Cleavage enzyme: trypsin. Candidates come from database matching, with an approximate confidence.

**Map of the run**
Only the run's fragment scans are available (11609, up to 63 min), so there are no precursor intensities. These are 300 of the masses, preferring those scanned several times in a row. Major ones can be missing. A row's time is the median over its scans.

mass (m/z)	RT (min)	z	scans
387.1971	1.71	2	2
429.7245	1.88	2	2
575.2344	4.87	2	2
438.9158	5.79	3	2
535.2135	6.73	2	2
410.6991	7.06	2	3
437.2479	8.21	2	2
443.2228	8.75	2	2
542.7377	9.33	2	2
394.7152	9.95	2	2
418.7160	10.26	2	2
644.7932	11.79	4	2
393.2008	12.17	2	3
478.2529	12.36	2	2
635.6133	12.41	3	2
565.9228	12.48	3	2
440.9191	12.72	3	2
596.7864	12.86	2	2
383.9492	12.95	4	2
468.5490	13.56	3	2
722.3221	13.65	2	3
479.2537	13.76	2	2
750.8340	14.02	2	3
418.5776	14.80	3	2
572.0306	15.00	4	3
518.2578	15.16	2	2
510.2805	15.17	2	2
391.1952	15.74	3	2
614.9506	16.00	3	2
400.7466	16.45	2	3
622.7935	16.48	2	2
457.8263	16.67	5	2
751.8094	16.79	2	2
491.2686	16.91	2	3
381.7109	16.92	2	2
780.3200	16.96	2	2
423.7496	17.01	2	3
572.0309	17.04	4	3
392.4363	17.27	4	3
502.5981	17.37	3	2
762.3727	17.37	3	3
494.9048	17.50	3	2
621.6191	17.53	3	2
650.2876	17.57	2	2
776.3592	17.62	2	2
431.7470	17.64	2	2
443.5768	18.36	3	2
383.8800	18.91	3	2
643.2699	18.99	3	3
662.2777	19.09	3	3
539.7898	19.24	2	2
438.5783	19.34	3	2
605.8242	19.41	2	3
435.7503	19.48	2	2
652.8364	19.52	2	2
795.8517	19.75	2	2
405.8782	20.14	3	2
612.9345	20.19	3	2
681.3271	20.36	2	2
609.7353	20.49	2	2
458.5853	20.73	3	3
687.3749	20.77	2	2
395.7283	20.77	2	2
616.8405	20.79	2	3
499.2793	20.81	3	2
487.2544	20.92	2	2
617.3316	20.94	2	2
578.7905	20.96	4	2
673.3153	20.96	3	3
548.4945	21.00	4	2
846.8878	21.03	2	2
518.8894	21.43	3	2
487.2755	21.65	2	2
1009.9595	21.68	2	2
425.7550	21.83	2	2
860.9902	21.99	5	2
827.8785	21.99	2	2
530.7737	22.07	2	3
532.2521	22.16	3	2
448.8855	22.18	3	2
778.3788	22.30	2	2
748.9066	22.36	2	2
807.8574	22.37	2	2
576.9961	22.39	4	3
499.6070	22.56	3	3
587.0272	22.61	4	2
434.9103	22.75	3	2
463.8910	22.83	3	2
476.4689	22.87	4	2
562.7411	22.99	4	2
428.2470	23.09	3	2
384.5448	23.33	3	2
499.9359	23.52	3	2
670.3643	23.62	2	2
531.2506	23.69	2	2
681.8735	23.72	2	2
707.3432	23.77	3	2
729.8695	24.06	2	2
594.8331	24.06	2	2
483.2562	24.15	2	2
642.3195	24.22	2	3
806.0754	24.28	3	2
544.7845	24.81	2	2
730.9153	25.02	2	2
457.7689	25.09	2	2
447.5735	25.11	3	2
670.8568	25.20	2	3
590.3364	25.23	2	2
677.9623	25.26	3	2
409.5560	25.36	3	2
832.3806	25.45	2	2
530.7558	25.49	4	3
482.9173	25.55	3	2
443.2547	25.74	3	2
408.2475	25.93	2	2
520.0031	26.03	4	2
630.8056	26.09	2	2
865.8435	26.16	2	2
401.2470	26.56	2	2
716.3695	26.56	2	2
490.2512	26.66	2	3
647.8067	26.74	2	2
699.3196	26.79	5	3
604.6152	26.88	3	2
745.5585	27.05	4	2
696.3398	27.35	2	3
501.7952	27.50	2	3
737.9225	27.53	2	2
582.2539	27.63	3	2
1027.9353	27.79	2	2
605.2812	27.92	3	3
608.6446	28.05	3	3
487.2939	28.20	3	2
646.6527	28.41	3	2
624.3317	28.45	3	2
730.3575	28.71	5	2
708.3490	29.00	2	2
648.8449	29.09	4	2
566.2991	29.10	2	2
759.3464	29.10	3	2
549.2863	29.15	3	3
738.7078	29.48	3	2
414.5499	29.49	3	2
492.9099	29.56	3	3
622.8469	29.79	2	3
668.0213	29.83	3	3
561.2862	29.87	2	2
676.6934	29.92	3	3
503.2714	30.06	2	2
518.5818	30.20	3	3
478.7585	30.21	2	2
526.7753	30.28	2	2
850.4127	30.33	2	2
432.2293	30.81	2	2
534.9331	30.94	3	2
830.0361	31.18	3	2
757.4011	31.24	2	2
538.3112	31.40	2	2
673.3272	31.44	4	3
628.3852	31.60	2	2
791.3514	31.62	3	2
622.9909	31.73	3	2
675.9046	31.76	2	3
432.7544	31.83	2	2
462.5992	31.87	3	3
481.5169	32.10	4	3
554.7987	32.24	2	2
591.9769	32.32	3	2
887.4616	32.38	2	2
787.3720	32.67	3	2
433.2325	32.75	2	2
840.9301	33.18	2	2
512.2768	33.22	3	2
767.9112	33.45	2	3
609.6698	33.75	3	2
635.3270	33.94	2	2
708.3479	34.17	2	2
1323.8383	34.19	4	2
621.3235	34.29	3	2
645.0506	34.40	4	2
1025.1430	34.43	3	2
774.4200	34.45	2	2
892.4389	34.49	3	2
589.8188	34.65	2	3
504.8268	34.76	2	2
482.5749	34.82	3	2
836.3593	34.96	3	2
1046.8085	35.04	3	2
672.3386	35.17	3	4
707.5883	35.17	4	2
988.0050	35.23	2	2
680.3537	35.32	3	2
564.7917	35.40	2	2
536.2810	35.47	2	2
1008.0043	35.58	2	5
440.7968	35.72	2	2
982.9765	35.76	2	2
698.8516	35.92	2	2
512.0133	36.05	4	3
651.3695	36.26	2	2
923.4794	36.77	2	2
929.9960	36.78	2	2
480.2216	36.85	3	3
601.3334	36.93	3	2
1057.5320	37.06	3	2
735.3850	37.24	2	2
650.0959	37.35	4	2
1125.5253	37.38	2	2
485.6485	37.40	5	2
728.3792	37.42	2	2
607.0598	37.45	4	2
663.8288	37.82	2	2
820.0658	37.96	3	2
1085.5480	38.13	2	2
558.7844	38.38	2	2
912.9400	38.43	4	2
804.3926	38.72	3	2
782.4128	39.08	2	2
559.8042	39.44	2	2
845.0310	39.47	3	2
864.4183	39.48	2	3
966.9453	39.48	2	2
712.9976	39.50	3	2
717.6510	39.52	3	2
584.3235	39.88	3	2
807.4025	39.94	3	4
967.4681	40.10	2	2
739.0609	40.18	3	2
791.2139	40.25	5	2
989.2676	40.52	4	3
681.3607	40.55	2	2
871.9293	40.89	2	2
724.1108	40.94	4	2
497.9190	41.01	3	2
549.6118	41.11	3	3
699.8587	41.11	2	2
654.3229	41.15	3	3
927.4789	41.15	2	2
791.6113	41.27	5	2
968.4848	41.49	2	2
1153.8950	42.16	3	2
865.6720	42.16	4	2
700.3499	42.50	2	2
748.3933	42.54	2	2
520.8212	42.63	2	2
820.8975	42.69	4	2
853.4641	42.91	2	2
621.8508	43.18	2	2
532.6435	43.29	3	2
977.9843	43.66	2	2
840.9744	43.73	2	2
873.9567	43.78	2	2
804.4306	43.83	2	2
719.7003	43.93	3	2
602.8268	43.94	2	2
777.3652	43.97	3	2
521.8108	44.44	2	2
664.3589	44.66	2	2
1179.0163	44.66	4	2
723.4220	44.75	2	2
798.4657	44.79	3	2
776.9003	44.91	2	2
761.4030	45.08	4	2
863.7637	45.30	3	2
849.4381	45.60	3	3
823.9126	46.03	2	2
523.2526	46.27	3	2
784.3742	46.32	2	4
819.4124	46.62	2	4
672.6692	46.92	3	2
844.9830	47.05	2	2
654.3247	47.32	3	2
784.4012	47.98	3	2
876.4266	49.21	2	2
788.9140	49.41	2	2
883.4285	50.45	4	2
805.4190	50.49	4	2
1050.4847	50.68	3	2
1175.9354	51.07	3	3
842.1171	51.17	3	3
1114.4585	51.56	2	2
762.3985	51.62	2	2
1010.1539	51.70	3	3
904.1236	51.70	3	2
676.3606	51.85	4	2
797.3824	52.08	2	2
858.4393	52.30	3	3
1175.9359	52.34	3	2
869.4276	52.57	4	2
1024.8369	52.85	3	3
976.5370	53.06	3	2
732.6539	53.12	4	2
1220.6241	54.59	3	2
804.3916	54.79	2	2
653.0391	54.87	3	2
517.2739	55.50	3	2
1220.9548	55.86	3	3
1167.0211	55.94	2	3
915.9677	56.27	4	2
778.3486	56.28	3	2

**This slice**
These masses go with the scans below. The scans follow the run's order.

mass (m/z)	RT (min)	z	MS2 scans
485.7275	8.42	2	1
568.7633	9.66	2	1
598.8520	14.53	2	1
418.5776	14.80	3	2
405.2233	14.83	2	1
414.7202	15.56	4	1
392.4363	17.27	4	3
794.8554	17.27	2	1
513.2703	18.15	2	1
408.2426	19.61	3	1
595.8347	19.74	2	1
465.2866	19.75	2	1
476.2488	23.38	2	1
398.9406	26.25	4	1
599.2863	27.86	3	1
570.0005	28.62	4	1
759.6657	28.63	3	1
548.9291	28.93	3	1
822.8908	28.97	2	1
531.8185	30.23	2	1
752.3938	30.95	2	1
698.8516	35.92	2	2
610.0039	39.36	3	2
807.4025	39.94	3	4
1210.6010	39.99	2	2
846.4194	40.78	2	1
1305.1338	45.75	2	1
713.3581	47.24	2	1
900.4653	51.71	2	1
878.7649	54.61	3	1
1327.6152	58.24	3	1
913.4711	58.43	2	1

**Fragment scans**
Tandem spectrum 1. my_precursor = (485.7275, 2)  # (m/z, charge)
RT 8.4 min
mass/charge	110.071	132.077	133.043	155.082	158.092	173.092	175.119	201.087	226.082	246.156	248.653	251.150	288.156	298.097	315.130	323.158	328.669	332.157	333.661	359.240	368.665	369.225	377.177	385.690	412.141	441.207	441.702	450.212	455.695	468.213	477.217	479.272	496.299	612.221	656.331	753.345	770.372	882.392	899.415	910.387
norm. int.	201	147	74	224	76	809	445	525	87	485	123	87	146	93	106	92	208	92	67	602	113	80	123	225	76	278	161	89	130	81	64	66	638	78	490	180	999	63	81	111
Peak assignments: 175.12 = y1+ | 246.16 = y2+ | 359.24 = y3+ | 496.30 = y4+ | 248.65 = y4++ | 656.33 = y5+ | 328.67 = y5++ | 770.37 = y6+ | 385.69 = y6++ | 899.42 = y7+ | 450.21 = y7++ | 201.09 = b2+ | 315.13 = b3+ | 612.22 = b5+ | 158.09 = y1-NH3+ | 479.27 = y4-NH3+ | 753.35 = y6-NH3+ | 377.18 = y6-NH3++ | 882.39 = y7-NH3+ | 441.21 = y7-H2O++ | 441.70 = y7-NH3++ | 298.10 = b5-NH3++ | 173.09 = a2+ | 477.22 = precursor-NH3++ | 251.15 = internal-HL | 412.14 = internal-NC[Carbamidomethyl]H | 110.07 = imm. H | 133.04 = imm. C(cam)
Peptide: AENC[Carbamidomethyl]HLAR (confident, 99%)

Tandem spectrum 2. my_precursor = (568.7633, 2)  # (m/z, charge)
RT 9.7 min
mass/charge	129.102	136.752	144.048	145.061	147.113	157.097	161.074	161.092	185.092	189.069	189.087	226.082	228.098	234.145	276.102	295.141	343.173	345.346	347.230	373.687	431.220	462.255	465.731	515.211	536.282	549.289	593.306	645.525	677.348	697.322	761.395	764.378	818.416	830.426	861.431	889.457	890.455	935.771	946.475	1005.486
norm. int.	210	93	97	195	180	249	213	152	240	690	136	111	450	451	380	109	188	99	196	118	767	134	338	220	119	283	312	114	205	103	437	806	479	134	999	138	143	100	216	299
Peak assignments: 147.11 = y1+ | 234.15 = y2+ | 347.23 = y3+ | 462.26 = y4+ | 549.29 = y5+ | 677.35 = y6+ | 764.38 = y7+ | 861.43 = y8+ | 431.22 = y8++ | 1005.49 = y10+ | 189.07 = b2+ | 276.10 = b3+ | 129.10 = y1-H2O+ | 373.69 = y7-H2O++ | 465.73 = y9-H2O++ | 161.07 = a2+ | 145.06 = internal-GS | 157.10 = internal-SP-CO | 185.09 = internal-SP | 515.21 = internal-PSQSD
Peptide: MGSPSQSDISK (probable, 90%)

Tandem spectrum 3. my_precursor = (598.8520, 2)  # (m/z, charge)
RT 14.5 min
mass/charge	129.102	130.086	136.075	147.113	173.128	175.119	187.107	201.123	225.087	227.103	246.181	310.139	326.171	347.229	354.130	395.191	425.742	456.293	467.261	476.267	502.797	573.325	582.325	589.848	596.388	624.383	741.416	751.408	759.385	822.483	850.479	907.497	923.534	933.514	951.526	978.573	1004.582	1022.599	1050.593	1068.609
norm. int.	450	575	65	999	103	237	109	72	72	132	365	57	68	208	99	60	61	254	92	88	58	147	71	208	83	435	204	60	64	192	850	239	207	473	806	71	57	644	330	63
Peak assignments: 147.11 = y1+ | 246.18 = y2+ | 347.23 = y3+ | 476.27 = y4+ | 573.33 = y5+ | 741.42 = y7+ | 187.11 = b2+ | 456.29 = b4+ | 624.38 = b6+ | 850.48 = b8+ | 425.74 = b8++ | 951.53 = b9+ | 1050.59 = b10+ | 129.10 = y1-H2O+ | 130.09 = y1-NH3+ | 933.51 = b9-H2O+ | 467.26 = b9-H2O++ | 596.39 = a6+ | 822.48 = a8+ | 923.53 = a9+ | 1022.60 = a10+ | 589.85 = precursor-H2O++ | 173.13 = internal-SI-CO | 201.12 = internal-SI | 227.10 = internal-PE | 395.19 = internal-PAPE
Peptide: VSIRPAPETVK (confident, 99%)

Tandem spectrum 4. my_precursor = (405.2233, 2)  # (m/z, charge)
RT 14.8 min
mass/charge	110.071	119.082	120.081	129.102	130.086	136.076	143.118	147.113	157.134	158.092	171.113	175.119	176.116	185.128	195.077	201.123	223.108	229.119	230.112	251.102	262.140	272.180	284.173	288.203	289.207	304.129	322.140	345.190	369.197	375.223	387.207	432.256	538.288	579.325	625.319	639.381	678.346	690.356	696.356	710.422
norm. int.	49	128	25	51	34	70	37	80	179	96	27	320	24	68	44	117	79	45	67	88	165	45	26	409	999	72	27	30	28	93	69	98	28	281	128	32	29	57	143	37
Peak assignments: 147.11 = y1+ | 262.14 = y2+ | 375.22 = y3+ | 538.29 = y4+ | 625.32 = y5+ | 696.36 = y6+ | 185.13 = b2+ | 129.10 = y1-H2O+ | 130.09 = y1-NH3+ | 678.35 = y6-H2O+ | 157.13 = a2+ | 304.13 = internal-ASY-H2O | 322.14 = internal-ASY | 136.08 = imm. Y
Peptide: LASYLDK (confident, 98%)

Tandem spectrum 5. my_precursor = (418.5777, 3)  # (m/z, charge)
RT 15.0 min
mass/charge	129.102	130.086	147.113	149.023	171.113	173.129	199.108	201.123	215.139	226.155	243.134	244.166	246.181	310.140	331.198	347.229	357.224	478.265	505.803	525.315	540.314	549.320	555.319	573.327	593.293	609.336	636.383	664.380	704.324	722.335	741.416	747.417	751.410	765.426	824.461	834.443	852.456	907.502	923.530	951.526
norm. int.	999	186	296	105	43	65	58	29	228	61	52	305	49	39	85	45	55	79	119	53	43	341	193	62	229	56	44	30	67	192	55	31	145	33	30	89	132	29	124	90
Relative to scan 3, this peptide measures about 57.02 Da heavier. Shared peaks include that scan's y1+, y2+, y3+, y5+ and y7+. Moved by the same mass: that scan's b8+ to 907.50.
Peak assignments: 147.11 = y1+ | 246.18 = y2+ | 347.23 = y3+ | 573.33 = y5+ | 741.42 = y7+ | 505.80 = y9++ | 549.32 = y10++ | 907.50 = b8+ | 130.09 = y1-NH3+ | 555.32 = y5-H2O+ | 540.31 = y10-H2O++ | 664.38 = b6-NH3+ | 129.10 = a1+ | 173.13 = internal-SI-CO | 201.12 = internal-SI | 357.22 = internal-SIR
Peptide: [Carbamidomethyl]-VSIRPAPETVK (probable, 90%)

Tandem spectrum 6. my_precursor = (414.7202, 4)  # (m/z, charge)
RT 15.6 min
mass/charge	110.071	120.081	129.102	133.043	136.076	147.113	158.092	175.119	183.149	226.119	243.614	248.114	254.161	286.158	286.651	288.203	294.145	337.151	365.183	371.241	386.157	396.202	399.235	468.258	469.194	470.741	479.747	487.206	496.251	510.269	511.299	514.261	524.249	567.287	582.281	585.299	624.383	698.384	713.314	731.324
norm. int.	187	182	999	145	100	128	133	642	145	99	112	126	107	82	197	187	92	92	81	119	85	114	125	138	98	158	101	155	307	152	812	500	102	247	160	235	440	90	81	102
Peak assignments: 175.12 = y1+ | 288.20 = y2+ | 514.26 = y4+ | 585.30 = y5+ | 698.38 = y6+ | 479.75 = b8++ | 158.09 = y1-NH3+ | 399.24 = y3-H2O+ | 496.25 = y4-H2O+ | 567.29 = y5-H2O+ | 470.74 = b8-H2O++
Peptide: KVTEENKELAN[Ammonia-loss]ELR (possible, 40%) / another sequence or form (possible, 60%)

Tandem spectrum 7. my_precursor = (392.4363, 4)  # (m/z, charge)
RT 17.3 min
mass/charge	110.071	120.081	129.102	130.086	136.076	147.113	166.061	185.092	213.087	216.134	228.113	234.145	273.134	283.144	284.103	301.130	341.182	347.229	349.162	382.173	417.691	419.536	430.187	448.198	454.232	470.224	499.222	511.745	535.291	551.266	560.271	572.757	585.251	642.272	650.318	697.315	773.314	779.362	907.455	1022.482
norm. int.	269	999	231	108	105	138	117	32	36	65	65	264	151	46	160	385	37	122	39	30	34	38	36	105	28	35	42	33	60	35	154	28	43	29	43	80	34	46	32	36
Peak assignments: 147.11 = y1+ | 234.15 = y2+ | 347.23 = y3+ | 535.29 = y5+ | 650.32 = y6+ | 779.36 = y7+ | 907.46 = y8+ | 454.23 = y8++ | 1022.48 = y9+ | 511.75 = y9++ | 560.27 = y10++ | 419.54 = y11+++ | 448.20 = b3+ | 129.10 = y1-H2O+ | 130.09 = y1-NH3+ | 216.13 = y2-H2O+ | 551.27 = y10-H2O++ | 430.19 = b3-H2O+ | 642.27 = b5-H2O+ | 283.14 = a2+ | 185.09 = internal-PD-CO | 213.09 = internal-PD | 273.13 = internal-YH-CO | 301.13 = internal-YH | 341.18 = internal-PDK | 470.22 = internal-PDKE | 585.25 = internal-PDKED | 110.07 = imm. H | 120.08 = imm. F | 136.08 = imm. Y
Peptide: FYHPDKEDGMLSK (confident, 99%)

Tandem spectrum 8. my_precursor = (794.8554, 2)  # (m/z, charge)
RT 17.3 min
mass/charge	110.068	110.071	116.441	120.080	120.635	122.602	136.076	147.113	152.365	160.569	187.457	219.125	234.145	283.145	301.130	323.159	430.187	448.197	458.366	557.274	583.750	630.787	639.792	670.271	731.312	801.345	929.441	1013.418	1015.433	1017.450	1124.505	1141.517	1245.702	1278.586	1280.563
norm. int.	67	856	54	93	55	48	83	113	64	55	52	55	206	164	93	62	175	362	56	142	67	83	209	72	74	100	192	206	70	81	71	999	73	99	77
Relative to scan 7, this peptide measures about 21.98 Da heavier. Shared peaks include scan 7's b3+, y1+ and y2+. Moved by the same mass: that scan's y7+ to 801.35, y8+ to 929.44.
Peak assignments: 147.11 = y1+ | 234.15 = y2+ | 801.35 = y7+ | 929.44 = y8+ | 1141.52 = y10+ | 1278.59 = y11+ | 639.79 = y11++ | 448.20 = b3+ | 1124.51 = y10-NH3+ | 630.79 = y11-H2O++ | 430.19 = b3-H2O+ | 283.15 = a2+ | 301.13 = internal-YH | 110.07 = imm. H | 120.08 = imm. F | 136.08 = imm. Y
Peptide: FYHPDKEDGMLSK, carrying a sodium ion in place of a proton (+21.982 Da) at an undetermined site (probable, 90%)

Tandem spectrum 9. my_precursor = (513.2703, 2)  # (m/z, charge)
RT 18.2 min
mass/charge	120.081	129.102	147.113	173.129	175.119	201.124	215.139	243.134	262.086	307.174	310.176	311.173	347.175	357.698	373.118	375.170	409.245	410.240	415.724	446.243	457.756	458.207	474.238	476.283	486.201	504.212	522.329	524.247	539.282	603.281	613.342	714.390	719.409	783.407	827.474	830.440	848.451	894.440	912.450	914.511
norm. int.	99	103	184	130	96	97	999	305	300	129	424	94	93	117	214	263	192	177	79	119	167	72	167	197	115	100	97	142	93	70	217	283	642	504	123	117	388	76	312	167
Peak assignments: 147.11 = y1+ | 310.18 = y2+ | 409.25 = y3+ | 522.33 = y4+ | 783.41 = y7+ | 912.45 = y8+ | 243.13 = b2+ | 504.21 = b5+ | 129.10 = y1-H2O+ | 719.41 = y7-CH4SO+ | 848.45 = y8-CH4SO+ | 894.44 = y8-H2O+ | 486.20 = b5-H2O+ | 215.14 = a2+ | 262.09 = internal-GGM[Oxidation] | 375.17 = internal-GGM[Oxidation]L
Peptide: IEGGM[Oxidation]LVYK (confident, 99%)

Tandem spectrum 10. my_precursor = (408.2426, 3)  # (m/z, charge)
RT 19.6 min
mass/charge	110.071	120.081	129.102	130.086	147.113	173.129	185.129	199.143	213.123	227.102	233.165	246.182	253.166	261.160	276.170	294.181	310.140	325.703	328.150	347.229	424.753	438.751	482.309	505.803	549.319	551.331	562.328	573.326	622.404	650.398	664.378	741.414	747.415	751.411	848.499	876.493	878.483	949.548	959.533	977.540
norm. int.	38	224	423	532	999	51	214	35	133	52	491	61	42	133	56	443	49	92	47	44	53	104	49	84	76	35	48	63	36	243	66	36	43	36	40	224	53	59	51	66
Relative to scan 3, this peptide measures about 26.02 Da heavier. The peaks in common include scan 3's y1+, y2+, y3+, y5+ and y7+. Moved by the same mass, divided by the ion's charge: that scan's b2+ to 213.12, b4+ to 482.31, b6+ to 650.40, b8+ to 876.49, b8++ to 438.75.
Peak assignments: 147.11 = y1+ | 246.18 = y2+ | 347.23 = y3+ | 573.33 = y5+ | 741.41 = y7+ | 505.80 = y9++ | 549.32 = y10++ | 213.12 = b2+ | 482.31 = b4+ | 650.40 = b6+ | 325.70 = b6++ | 876.49 = b8+ | 438.75 = b8++ | 977.54 = b9+ | 129.10 = y1-H2O+ | 130.09 = y1-NH3+ | 959.53 = b9-H2O+ | 185.13 = a2+ | 622.40 = a6+ | 848.50 = a8+ | 949.55 = a9+ | 227.10 = internal-PE | 310.14 = internal-PET-H2O | 328.15 = internal-PET
Peptide: [Delta:H(2)C(2)]-VSIRPAPETVK (likely, 80%) / another sequence or form (unlikely, 20%)

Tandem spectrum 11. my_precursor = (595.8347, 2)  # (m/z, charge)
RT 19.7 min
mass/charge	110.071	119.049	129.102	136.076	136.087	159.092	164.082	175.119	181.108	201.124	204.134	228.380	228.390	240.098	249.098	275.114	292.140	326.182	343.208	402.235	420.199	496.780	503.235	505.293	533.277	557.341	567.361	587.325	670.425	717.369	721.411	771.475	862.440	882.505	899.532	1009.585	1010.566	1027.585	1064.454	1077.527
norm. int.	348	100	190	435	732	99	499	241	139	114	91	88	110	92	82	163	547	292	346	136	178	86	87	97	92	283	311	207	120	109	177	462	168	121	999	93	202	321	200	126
Peak assignments: 175.12 = y1+ | 343.21 = y3+ | 557.34 = y5+ | 670.43 = y6+ | 771.48 = y7+ | 899.53 = y8+ | 1027.59 = y9+ | 164.08 = b1+ | 292.14 = b2+ | 420.20 = b3+ | 326.18 = y3-NH3+ | 882.51 = y8-NH3+ | 1009.59 = y9-H2O+ | 1010.57 = y9-NH3+ | 505.29 = y9-H2O++ | 275.11 = b2-NH3+ | 503.24 = b4-H2O+ | 717.37 = b6-H2O+ | 136.09 = a1+ | 587.33 = precursor-NH3++ | 110.07 = imm. H
Peptide: [Delta:H(2)C(2)]-HQQTITIPAR (probable, 90%)

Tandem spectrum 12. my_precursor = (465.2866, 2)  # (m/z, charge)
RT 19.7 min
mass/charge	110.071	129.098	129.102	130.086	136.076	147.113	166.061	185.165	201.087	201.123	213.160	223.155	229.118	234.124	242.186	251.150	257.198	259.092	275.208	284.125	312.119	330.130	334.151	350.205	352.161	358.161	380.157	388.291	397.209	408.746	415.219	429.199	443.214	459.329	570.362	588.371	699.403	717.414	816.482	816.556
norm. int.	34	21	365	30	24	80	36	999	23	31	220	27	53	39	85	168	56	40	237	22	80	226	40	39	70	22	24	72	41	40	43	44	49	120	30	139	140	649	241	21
Peak assignments: 147.11 = y1+ | 275.21 = y2+ | 588.37 = y5+ | 717.41 = y6+ | 816.48 = y7+ | 408.75 = y7++ | 213.16 = b2+ | 129.10 = y1-H2O+ | 130.09 = y1-NH3+ | 257.20 = y2-H2O+ | 570.36 = y5-H2O+ | 699.40 = y6-H2O+ | 350.21 = y6-H2O++ | 185.17 = a2+ | 201.09 = internal-EA | 201.12 = internal-VE-CO | 229.12 = internal-VE | 443.21 = internal-EAIE
Peptide: LVEAIEKK (confident, 98%)

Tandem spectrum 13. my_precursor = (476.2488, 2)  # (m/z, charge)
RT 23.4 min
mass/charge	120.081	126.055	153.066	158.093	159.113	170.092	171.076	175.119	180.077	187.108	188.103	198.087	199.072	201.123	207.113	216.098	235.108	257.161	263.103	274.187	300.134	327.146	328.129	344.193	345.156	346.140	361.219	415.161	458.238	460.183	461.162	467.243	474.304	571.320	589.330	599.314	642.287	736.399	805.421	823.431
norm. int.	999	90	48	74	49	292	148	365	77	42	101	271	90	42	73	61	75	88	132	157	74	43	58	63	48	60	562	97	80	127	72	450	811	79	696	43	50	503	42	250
Peak assignments: 175.12 = y1+ | 274.19 = y2+ | 361.22 = y3+ | 474.30 = y4+ | 589.33 = y5+ | 736.40 = y6+ | 823.43 = y7+ | 216.10 = b2+ | 158.09 = y1-NH3+ | 257.16 = y2-NH3+ | 344.19 = y3-NH3+ | 571.32 = y5-H2O+ | 805.42 = y7-H2O+ | 198.09 = b2-H2O+ | 199.07 = b2-NH3+ | 345.16 = b3-H2O+ | 346.14 = b3-NH3+ | 460.18 = b4-H2O+ | 461.16 = b4-NH3+ | 188.10 = a2+ | 467.24 = precursor-H2O++ | 159.11 = internal-SV-CO | 187.11 = internal-SV | 201.12 = internal-LS | 207.11 = internal-SF-CO | 235.11 = internal-SF | 263.10 = internal-FD | 120.08 = imm. F
Peptide: QSFDLSVR (confident, 99%)

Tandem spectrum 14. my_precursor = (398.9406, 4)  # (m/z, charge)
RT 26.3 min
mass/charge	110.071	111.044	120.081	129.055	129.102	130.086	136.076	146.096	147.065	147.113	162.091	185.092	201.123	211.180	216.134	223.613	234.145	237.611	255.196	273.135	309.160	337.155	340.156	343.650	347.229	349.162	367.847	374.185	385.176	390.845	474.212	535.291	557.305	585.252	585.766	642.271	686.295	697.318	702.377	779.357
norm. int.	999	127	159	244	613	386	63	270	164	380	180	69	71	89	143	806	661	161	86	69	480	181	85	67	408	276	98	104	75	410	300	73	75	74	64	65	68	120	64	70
Relative to scan 7, the neutral mass is about 26.02 Da heavier. Recurring here: that scan's y1+, y2+, y3+, y5+ and y7+. Shifted by that mass: scan 7's b3+ to 474.21.
Peak assignments: 147.11 = y1+ | 234.15 = y2+ | 347.23 = y3+ | 535.29 = y5+ | 779.36 = y7+ | 337.16 = b2+ | 474.21 = b3+ | 237.61 = b3++ | 686.30 = b5+ | 343.65 = b5++ | 129.10 = y1-H2O+ | 130.09 = y1-NH3+ | 216.13 = y2-H2O+ | 146.10 = a1+ | 309.16 = a2+ | 201.12 = internal-LS | 585.25 = internal-PDKED | 642.27 = internal-PDKEDG | 110.07 = imm. H | 120.08 = imm. F | 136.08 = imm. Y
Peptide: [Delta:H(2)C(2)]-FYHPDKEDGMLSK (probable, 85%) / another sequence or form (unlikely, 15%)

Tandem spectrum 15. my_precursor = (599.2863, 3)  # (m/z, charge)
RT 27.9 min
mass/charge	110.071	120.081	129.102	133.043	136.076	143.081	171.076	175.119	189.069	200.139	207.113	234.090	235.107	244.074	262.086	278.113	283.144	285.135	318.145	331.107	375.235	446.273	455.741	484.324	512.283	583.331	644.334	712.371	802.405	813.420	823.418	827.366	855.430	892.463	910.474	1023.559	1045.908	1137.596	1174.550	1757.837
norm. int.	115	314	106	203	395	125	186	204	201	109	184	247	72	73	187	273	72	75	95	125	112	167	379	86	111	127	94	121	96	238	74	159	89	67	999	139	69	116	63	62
Peak assignments: 175.12 = y1+ | 375.24 = y3+ | 446.27 = y4+ | 583.33 = y5+ | 712.37 = y6+ | 813.42 = y7+ | 910.47 = y8+ | 455.74 = y8++ | 1023.56 = y9+ | 512.28 = y9++ | 1137.60 = y10+ | 262.09 = b2+ | 892.46 = y8-H2O+ | 244.07 = b2-H2O+ | 331.11 = b3-H2O+ | 133.04 = a1+ | 234.09 = a2+ | 207.11 = internal-SF-CO | 235.11 = internal-SF | 278.11 = internal-YN | 110.07 = imm. H | 120.08 = imm. F | 136.08 = imm. Y
Peptide: C[Carbamidomethyl]TSFYNLPTEHASLR (confident, 99%)

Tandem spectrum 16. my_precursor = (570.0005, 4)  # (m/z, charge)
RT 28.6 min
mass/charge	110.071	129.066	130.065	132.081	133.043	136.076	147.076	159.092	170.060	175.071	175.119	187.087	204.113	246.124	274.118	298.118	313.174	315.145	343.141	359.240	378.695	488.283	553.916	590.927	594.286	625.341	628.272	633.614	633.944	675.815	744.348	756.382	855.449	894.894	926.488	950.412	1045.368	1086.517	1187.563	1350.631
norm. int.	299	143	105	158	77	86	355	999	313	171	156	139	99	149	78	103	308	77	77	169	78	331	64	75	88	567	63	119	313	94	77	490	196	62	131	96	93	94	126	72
Peak assignments: 175.12 = y1+ | 359.24 = y3+ | 488.28 = y4+ | 625.34 = y5+ | 313.17 = y5++ | 756.38 = y6+ | 378.70 = y6++ | 855.45 = y7+ | 926.49 = y8+ | 1086.52 = y9+ | 1187.56 = y10+ | 594.29 = y10++ | 1350.63 = y11+ | 675.82 = y11++ | 744.35 = y12++ | 553.92 = y14+++ | 894.89 = y15++ | 175.07 = b2+ | 950.41 = y16-NH3++ | 343.14 = b3-H2O+ | 147.08 = a2+ | 246.12 = internal-SW-CO | 274.12 = internal-SW | 315.15 = internal-WQ | 110.07 = imm. H | 133.04 = imm. C(cam) | 136.08 = imm. Y | 159.09 = imm. W
Peptide: SSWQEGDHYTC[Carbamidomethyl]AVMHEALR (confident, 99%)

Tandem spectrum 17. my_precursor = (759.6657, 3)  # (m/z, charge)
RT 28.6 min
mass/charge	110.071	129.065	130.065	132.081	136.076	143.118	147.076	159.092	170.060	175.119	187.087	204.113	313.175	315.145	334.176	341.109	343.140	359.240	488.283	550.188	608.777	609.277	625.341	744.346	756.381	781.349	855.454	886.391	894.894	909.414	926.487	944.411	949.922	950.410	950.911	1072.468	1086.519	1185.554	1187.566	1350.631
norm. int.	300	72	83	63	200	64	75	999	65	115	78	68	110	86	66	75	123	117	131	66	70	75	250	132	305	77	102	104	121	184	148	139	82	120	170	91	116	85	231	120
The same neutral mass as scan 16, at another charge and at about the same time. The peaks in common include that scan's y6+, y7+, y8+, y9+, y10+, y11+, y12++ and y15++.
Peak assignments: 175.12 = y1+ | 359.24 = y3+ | 488.28 = y4+ | 625.34 = y5+ | 313.18 = y5++ | 756.38 = y6+ | 855.45 = y7+ | 926.49 = y8+ | 1086.52 = y9+ | 1187.57 = y10+ | 1350.63 = y11+ | 744.35 = y12++ | 894.89 = y15++ | 949.92 = y16-H2O++ | 950.41 = y16-NH3++ | 343.14 = b3-H2O+ | 147.08 = a2+ | 315.15 = internal-WQ | 110.07 = imm. H | 136.08 = imm. Y | 159.09 = imm. W | 950.91 = y16-NH3++ M+1
Peptide: SSWQEGDHYTC[Carbamidomethyl]AVMHEALR (confident, 99%)

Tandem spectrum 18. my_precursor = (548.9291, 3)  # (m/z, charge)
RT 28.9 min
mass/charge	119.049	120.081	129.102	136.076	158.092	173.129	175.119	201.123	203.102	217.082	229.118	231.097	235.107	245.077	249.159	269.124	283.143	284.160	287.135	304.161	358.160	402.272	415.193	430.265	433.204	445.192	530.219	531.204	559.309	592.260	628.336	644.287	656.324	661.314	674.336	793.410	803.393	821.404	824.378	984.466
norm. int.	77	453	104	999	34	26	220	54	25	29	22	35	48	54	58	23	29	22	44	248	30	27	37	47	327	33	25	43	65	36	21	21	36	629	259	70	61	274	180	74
Peak assignments: 175.12 = y1+ | 304.16 = y2+ | 433.20 = y3+ | 661.31 = y5+ | 824.38 = y6+ | 430.27 = b4+ | 559.31 = b5+ | 674.34 = b6+ | 821.40 = b7+ | 984.47 = b8+ | 158.09 = y1-NH3+ | 287.14 = y2-NH3+ | 415.19 = y3-H2O+ | 530.22 = y4-H2O+ | 531.20 = y4-NH3+ | 644.29 = y5-NH3+ | 656.32 = b6-H2O+ | 803.39 = b7-H2O+ | 402.27 = a4+ | 793.41 = a7+ | 173.13 = internal-SL-CO | 201.12 = internal-SL | 217.08 = internal-ED-CO | 229.12 = internal-LD | 245.08 = internal-ED | 358.16 = internal-LED | 445.19 = internal-SLED | 120.08 = imm. F | 136.08 = imm. Y
Peptide: KTSLEDFYLDEER (confident, 99%)

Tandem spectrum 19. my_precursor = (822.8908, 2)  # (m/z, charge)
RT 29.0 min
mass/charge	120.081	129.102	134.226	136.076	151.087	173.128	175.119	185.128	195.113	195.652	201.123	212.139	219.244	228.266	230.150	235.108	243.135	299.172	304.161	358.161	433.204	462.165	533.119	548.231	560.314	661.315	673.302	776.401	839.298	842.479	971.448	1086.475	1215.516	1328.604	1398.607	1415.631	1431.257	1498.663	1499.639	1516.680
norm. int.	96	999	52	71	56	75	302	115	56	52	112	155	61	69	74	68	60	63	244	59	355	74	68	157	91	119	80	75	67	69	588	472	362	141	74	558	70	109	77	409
The same neutral mass as scan 18, in a different charge state and at about the same time. The peaks in common include that scan's y1+, y2+, y3+ and y5+.
Peak assignments: 175.12 = y1+ | 304.16 = y2+ | 433.20 = y3+ | 548.23 = y4+ | 661.32 = y5+ | 971.45 = y7+ | 1086.48 = y8+ | 1215.52 = y9+ | 1328.60 = y10+ | 1415.63 = y11+ | 1516.68 = y12+ | 230.15 = b2+ | 1398.61 = y11-NH3+ | 1498.66 = y12-H2O+ | 212.14 = b2-H2O+ | 299.17 = b3-H2O+ | 173.13 = internal-SL-CO | 201.12 = internal-SL | 243.14 = internal-LE | 358.16 = internal-LED | 120.08 = imm. F | 136.08 = imm. Y
Peptide: KTSLEDFYLDEER (confident, 99%)

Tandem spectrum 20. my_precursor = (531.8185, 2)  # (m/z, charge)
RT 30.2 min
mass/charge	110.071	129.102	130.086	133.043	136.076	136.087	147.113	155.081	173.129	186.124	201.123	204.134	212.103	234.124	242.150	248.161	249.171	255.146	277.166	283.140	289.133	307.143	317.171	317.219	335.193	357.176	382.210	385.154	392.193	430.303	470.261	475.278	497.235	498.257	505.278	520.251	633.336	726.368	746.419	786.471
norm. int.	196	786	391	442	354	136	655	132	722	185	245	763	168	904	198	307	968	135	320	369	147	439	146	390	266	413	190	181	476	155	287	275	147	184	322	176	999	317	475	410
Peak assignments: 147.11 = y1+ | 204.13 = y2+ | 317.22 = y3+ | 430.30 = y4+ | 786.47 = y7+ | 277.17 = b2+ | 392.19 = b3+ | 505.28 = b4+ | 633.34 = b5+ | 317.17 = b5++ | 746.42 = b6+ | 129.10 = y1-H2O+ | 130.09 = y1-NH3+ | 186.12 = y2-H2O+ | 249.17 = a2+ | 242.15 = internal-LQ | 357.18 = internal-DLQ | 470.26 = internal-DLQL | 110.07 = imm. H
Peptide: [Delta:H(2)C(2)]-LHDLQLLGK (likely, 65%) / another sequence or form (unlikely, 35%)

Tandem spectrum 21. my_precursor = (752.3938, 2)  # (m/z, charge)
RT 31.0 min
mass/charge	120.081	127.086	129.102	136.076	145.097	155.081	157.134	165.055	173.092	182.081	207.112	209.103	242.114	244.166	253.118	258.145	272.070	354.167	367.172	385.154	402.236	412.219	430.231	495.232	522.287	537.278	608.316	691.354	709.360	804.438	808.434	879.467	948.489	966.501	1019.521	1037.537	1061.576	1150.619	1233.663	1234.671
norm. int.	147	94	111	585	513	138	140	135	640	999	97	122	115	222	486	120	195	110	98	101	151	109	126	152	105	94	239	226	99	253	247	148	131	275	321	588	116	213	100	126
Peak assignments: 182.08 = y1+ | 253.12 = y2+ | 354.17 = y3+ | 173.09 = b2+ | 430.23 = b5+ | 808.43 = b9+ | 879.47 = b10+ | 966.50 = b11+ | 1037.54 = b12+ | 1150.62 = b13+ | 155.08 = b2-H2O+ | 242.11 = b3-H2O+ | 412.22 = b5-H2O+ | 948.49 = b11-H2O+ | 1019.52 = b12-H2O+ | 1233.66 = b14-H2O+ | 145.10 = a2+ | 402.24 = a5+ | 209.10 = internal-AH | 258.15 = internal-SGL | 367.17 = internal-AHAS | 136.08 = imm. Y | 1234.67 = b14-H2O+ M+1
Peptide: ATSGLLGAHASAITAY (confident, 99%)

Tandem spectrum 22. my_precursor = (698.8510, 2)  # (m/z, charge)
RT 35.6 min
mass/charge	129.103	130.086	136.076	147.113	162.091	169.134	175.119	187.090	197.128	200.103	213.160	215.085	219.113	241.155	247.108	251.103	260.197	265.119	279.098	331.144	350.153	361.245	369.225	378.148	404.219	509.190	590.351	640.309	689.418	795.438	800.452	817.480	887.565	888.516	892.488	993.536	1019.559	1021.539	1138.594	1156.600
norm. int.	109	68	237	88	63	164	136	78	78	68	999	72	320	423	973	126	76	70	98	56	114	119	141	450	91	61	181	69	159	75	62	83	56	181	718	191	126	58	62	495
Peak assignments: 147.11 = y1+ | 260.20 = y2+ | 361.25 = y3+ | 590.35 = y5+ | 689.42 = y6+ | 817.48 = y7+ | 888.52 = y8+ | 1019.56 = y9+ | 247.11 = b2+ | 378.15 = b3+ | 509.19 = b4+ | 129.10 = y1-H2O+ | 130.09 = y1-NH3+ | 800.45 = y7-NH3+ | 162.09 = a1+ | 219.11 = a2+ | 350.15 = a3+ | 200.10 = internal-AQ | 331.14 = internal-MAQ | 136.08 = imm. Y
Peptide: [Delta:H(2)C(2)]-YGMMAQVTQTLK (probable, 90%)

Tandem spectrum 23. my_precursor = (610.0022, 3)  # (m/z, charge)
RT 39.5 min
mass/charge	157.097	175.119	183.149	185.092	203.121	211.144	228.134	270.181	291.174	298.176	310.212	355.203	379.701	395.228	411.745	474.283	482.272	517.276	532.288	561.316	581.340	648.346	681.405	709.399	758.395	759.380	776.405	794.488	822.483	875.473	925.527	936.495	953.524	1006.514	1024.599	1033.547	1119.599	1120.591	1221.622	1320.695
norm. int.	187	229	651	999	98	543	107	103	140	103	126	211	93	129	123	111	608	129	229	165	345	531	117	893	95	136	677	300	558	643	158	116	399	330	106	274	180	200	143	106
Peak assignments: 175.12 = y1+ | 474.28 = y3+ | 561.32 = y4+ | 648.35 = y5+ | 776.41 = y6+ | 875.47 = y7+ | 1006.51 = y8+ | 1119.60 = y9+ | 482.27 = b4+ | 581.34 = b5+ | 291.17 = b5++ | 709.40 = b6+ | 355.20 = b6++ | 822.48 = b7+ | 411.75 = b7++ | 953.52 = b8+ | 758.40 = y6-H2O+ | 759.38 = y6-NH3+ | 379.70 = y6-H2O++ | 936.50 = b8-NH3+ | 681.41 = a6+ | 794.49 = a7+ | 925.53 = a8+ | 228.13 = internal-VQ
Peptide: RVPEVQLMVQSSWLR (confident, 99%)

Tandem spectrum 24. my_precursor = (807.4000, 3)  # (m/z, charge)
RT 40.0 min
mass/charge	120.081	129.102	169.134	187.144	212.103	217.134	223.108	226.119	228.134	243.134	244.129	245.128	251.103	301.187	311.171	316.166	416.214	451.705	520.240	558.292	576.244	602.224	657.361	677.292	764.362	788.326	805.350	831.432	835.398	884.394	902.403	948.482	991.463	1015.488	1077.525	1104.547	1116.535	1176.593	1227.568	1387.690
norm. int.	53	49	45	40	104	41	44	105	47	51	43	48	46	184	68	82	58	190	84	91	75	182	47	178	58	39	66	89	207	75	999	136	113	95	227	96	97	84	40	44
Peak assignments: 301.19 = y3+ | 416.21 = y4+ | 576.24 = y5+ | 677.29 = y6+ | 805.35 = y7+ | 902.40 = y8+ | 451.71 = y8++ | 1015.49 = y9+ | 1116.54 = y10+ | 244.13 = b2+ | 520.24 = b4+ | 764.36 = b6+ | 835.40 = b7+ | 948.48 = b8+ | 1077.53 = b9+ | 1176.59 = b10+ | 129.10 = y1-H2O+ | 788.33 = y7-NH3+ | 884.39 = y8-H2O+ | 1227.57 = y11-NH3+ | 226.12 = b2-H2O+ | 1387.69 = b12-H2O+ | 217.13 = internal-FP-CO | 228.13 = internal-VQ | 243.13 = internal-LE | 245.13 = internal-FP | 316.17 = internal-PFA | 558.29 = internal-PFALE | 602.22 = internal-PQTC[Carbamidomethyl]D | 657.36 = internal-PFALEV | 120.08 = imm. F
Peptide: KDEFPFALEVQTLPQTC[Carbamidomethyl]DGPK (confident, 99%)

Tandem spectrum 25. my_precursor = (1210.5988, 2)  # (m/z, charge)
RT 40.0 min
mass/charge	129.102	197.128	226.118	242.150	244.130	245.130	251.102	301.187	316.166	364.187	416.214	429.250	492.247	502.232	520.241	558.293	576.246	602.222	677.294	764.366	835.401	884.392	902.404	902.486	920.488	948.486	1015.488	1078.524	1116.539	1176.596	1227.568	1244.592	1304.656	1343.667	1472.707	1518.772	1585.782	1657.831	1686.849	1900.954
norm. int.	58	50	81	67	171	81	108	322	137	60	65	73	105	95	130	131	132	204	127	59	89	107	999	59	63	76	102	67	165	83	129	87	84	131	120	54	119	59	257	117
The same neutral mass as scan 24, in a different charge state and at about the same time. Recurring here: that scan's b10+, y3+, y4+, y5+, y6+, y8+, y9+ and y10+.
Peak assignments: 301.19 = y3+ | 416.21 = y4+ | 576.25 = y5+ | 677.29 = y6+ | 902.40 = y8+ | 1015.49 = y9+ | 1116.54 = y10+ | 1244.59 = y11+ | 1343.67 = y12+ | 1472.71 = y13+ | 1585.78 = y14+ | 1900.95 = y17+ | 244.13 = b2+ | 520.24 = b4+ | 764.37 = b6+ | 835.40 = b7+ | 948.49 = b8+ | 1176.60 = b10+ | 1304.66 = b11+ | 129.10 = y1-H2O+ | 884.39 = y8-H2O+ | 1227.57 = y11-NH3+ | 226.12 = b2-H2O+ | 502.23 = b4-H2O+ | 492.25 = a4+ | 920.49 = a8+ | 245.13 = internal-FP | 316.17 = internal-PFA | 429.25 = internal-PFAL | 558.29 = internal-PFALE | 602.22 = internal-PQTC[Carbamidomethyl]D
Peptide: KDEFPFALEVQTLPQTC[Carbamidomethyl]DGPK (confident, 99%)

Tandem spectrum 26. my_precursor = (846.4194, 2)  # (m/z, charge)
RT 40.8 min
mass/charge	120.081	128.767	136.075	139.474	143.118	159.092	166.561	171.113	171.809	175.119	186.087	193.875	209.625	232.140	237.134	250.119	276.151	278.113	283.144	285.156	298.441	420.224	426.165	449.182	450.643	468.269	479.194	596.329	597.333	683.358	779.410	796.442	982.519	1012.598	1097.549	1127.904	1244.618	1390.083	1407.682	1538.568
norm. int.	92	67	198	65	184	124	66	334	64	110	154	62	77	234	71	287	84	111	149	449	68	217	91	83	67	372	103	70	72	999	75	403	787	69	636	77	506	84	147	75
Peak assignments: 175.12 = y1+ | 232.14 = y2+ | 468.27 = y4+ | 596.33 = y5+ | 683.36 = y6+ | 796.44 = y7+ | 982.52 = y8+ | 1097.55 = y9+ | 1244.62 = y10+ | 1407.68 = y11+ | 171.11 = b2+ | 285.16 = b3+ | 779.41 = y7-NH3+ | 143.12 = a2+ | 186.09 = internal-AN | 237.13 = internal-HV | 250.12 = internal-NY-CO | 278.11 = internal-NY | 426.17 = internal-YFD | 449.18 = internal-FDW | 120.08 = imm. F | 136.08 = imm. Y | 159.09 = imm. W
Peptide: VANYFDWISQHVGR (confident, 99%)

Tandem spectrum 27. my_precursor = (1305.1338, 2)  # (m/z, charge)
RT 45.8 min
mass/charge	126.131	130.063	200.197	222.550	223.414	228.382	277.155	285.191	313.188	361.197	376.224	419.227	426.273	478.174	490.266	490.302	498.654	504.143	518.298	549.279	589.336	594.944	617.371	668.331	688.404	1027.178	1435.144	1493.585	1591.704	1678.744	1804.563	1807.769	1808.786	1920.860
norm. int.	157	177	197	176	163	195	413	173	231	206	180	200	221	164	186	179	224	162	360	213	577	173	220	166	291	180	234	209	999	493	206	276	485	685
Peak assignments: 361.20 = y2+ | 549.28 = y4+ | 1591.70 = y14+ | 1678.74 = y15+ | 1807.77 = y16+ | 1920.86 = y17+ | 277.16 = b2+ | 376.22 = b3+ | 518.30 = b5+ | 589.34 = b6+ | 688.40 = b7+ | 490.30 = a5+ | 313.19 = internal-VAAA | 1808.79 = y16+ M+1
Peptide: LYVAAAVIESPGGEMEEAELTSWR isolated at M+1 (probable, 90%)

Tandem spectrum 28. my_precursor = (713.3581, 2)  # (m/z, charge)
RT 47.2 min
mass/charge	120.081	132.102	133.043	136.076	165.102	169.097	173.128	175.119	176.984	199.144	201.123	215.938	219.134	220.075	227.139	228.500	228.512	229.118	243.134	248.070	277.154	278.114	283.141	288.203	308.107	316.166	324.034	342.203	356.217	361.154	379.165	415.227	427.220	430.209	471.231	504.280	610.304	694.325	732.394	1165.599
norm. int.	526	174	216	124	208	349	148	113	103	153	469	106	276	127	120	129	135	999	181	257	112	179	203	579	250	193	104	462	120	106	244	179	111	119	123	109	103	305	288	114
Peak assignments: -
Peptide: no reliable match

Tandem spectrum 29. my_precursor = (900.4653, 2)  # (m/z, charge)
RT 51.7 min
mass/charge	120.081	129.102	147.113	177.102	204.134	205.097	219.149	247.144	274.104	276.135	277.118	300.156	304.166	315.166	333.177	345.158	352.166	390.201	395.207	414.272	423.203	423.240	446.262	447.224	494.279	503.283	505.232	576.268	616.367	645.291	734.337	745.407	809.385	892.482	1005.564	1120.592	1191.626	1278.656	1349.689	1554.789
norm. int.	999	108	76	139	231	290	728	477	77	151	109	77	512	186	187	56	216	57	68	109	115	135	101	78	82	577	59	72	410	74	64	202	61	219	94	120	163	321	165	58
Peak assignments: 147.11 = y1+ | 204.13 = y2+ | 333.18 = y3+ | 446.26 = y4+ | 503.28 = y5+ | 616.37 = y6+ | 745.41 = y7+ | 892.48 = y8+ | 1005.56 = y9+ | 1120.59 = y10+ | 1191.63 = y11+ | 1278.66 = y12+ | 1349.69 = y13+ | 247.14 = b2+ | 304.17 = b3+ | 129.10 = y1-H2O+ | 315.17 = y3-H2O+ | 494.28 = y9-H2O++ | 219.15 = a2+ | 177.10 = internal-FG-CO | 205.10 = internal-FG | 274.10 = internal-SAD | 276.14 = internal-GFA | 277.12 = internal-FE | 300.16 = internal-ADL | 352.17 = internal-FGF | 390.20 = internal-LFE | 423.20 = internal-FGFA | 447.22 = internal-ADLF | 505.23 = internal-DLFE | 120.08 = imm. F
Peptide: VFGFASADLFEIGLEGK (confident, 99%)

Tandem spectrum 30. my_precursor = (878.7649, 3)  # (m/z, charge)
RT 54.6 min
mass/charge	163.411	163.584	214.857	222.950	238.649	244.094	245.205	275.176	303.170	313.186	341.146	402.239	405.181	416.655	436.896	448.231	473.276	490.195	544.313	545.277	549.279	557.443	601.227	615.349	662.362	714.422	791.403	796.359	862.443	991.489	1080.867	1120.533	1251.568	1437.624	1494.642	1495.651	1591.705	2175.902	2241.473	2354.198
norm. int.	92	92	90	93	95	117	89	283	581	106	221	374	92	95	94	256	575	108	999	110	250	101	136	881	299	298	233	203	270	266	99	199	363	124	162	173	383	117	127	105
Peak assignments: 448.23 = y3+ | 549.28 = y4+ | 662.36 = y5+ | 791.40 = y6+ | 862.44 = y7+ | 991.49 = y8+ | 1120.53 = y9+ | 1251.57 = y10+ | 1437.62 = y12+ | 1494.64 = y13+ | 1591.71 = y14+ | 796.36 = y14++ | 303.17 = b2+ | 402.24 = b3+ | 473.28 = b4+ | 544.31 = b5+ | 615.35 = b6+ | 714.42 = b7+ | 275.18 = a2+ | 244.09 = internal-GGE | 313.19 = internal-VAAA | 341.15 = internal-PGGE | 601.23 = internal-PGGEME | 1495.65 = y13+ M+1
Peptide: [Delta:H(2)C(2)]-LYVAAAVIESPGGEMEEAELTSWR (probable, 90%)

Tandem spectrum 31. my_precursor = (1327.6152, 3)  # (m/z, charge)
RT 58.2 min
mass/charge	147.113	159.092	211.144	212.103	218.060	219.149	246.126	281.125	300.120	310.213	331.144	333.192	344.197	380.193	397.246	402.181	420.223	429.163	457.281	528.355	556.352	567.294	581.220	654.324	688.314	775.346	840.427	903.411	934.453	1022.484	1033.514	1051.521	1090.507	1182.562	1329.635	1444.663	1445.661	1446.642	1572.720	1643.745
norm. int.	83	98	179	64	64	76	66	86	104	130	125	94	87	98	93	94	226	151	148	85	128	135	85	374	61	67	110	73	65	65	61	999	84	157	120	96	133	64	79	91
Peak assignments: 147.11 = y1+ | 333.19 = y2+ | 420.22 = y3+ | 567.29 = y4+ | 654.32 = y5+ | 840.43 = y7+ | 1051.52 = y9+ | 1182.56 = y10+ | 1329.64 = y11+ | 1444.66 = y12+ | 1572.72 = y13+ | 1643.75 = y14+ | 344.20 = b3+ | 457.28 = b4+ | 556.35 = b5+ | 934.45 = b8+ | 1033.51 = y9-H2O+ | 1090.51 = b10-H2O+ | 219.15 = a2+ | 528.36 = a5+ | 211.14 = internal-PL | 212.10 = internal-PN | 218.06 = internal-GC[Carbamidomethyl] | 300.12 = internal-PSD | 310.21 = internal-PLV | 331.14 = internal-LGC[Carbamidomethyl] | 397.25 = internal-PLVS | 402.18 = internal-ALGC[Carbamidomethyl] | 429.16 = internal-PSDE | 688.31 = internal-PLVSC[Carbamidomethyl]M | 159.09 = imm. W | 1445.66 = y12+ M+1
Peptide: VFPLVSC[Carbamidomethyl]MSSPSDESTVALGC[Carbamidomethyl]LAQDFMPNSVSFSWK (probable, 90%)

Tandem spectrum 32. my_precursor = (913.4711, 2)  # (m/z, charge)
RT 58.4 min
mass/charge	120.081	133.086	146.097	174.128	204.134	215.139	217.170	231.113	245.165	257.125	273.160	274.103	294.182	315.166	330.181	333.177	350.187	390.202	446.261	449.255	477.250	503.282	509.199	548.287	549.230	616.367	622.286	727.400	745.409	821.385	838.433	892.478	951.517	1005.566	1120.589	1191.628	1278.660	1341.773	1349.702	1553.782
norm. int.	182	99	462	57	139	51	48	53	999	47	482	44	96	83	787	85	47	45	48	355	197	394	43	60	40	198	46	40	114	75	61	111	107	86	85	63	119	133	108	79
Against scan 29, this peptide measures about 26.01 Da heavier. Recurring here: scan 29's y6+, y7+, y8+, y9+, y10+, y11+, y12+ and y13+. Moved by the same mass: scan 29's b2+ to 273.16, b3+ to 330.18.
Peak assignments: 204.13 = y2+ | 333.18 = y3+ | 446.26 = y4+ | 503.28 = y5+ | 616.37 = y6+ | 745.41 = y7+ | 892.48 = y8+ | 1005.57 = y9+ | 1120.59 = y10+ | 1191.63 = y11+ | 1278.66 = y12+ | 1349.70 = y13+ | 1553.78 = y15+ | 273.16 = b2+ | 330.18 = b3+ | 477.25 = b4+ | 548.29 = b5+ | 821.39 = b8+ | 315.17 = y3-H2O+ | 727.40 = y7-H2O+ | 245.17 = a2+ | 449.26 = a4+ | 274.10 = internal-SAD | 390.20 = internal-LFE | 120.08 = imm. F
Peptide: [Delta:H(2)C(2)]-VFGFASADLFEIGLEGK (probable, 90%)

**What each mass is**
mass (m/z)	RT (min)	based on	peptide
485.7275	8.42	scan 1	AENC[Carbamidomethyl]HLAR
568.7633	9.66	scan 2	MGSPSQSDISK
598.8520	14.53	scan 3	VSIRPAPETVK
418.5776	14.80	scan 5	[Carbamidomethyl]-VSIRPAPETVK
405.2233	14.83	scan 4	LASYLDK
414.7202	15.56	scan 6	KVTEENKELAN[Ammonia-loss]ELR (only a guess)
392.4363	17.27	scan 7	FYHPDKEDGMLSK
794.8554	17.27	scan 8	FYHPDKEDGMLSK with a sodium ion in place of a proton (+21.982 Da) (unlocalised)
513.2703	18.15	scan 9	IEGGM[Oxidation]LVYK
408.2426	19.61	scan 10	[Delta:H(2)C(2)]-VSIRPAPETVK (uncertain)
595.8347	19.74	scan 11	[Delta:H(2)C(2)]-HQQTITIPAR
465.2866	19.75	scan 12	LVEAIEKK
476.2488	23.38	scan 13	QSFDLSVR
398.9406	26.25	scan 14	[Delta:H(2)C(2)]-FYHPDKEDGMLSK
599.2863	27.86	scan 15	C[Carbamidomethyl]TSFYNLPTEHASLR
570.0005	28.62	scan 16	SSWQEGDHYTC[Carbamidomethyl]AVMHEALR
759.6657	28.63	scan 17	SSWQEGDHYTC[Carbamidomethyl]AVMHEALR
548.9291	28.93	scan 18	KTSLEDFYLDEER
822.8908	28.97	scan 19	KTSLEDFYLDEER
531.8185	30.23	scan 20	[Delta:H(2)C(2)]-LHDLQLLGK (uncertain)
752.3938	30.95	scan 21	ATSGLLGAHASAITAY
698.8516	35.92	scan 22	[Delta:H(2)C(2)]-YGMMAQVTQTLK
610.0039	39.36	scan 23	RVPEVQLMVQSSWLR
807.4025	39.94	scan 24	KDEFPFALEVQTLPQTC[Carbamidomethyl]DGPK
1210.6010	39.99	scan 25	KDEFPFALEVQTLPQTC[Carbamidomethyl]DGPK
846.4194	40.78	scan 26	VANYFDWISQHVGR
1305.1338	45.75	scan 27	LYVAAAVIESPGGEMEEAELTSWR isolated at M+1
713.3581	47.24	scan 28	unknown
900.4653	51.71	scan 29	VFGFASADLFEIGLEGK
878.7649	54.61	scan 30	[Delta:H(2)C(2)]-LYVAAAVIESPGGEMEEAELTSWR
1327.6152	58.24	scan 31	VFPLVSC[Carbamidomethyl]MSSPSDESTVALGC[Carbamidomethyl]LAQDFMPNSVSFSWK
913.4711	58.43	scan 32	[Delta:H(2)C(2)]-VFGFASADLFEIGLEGK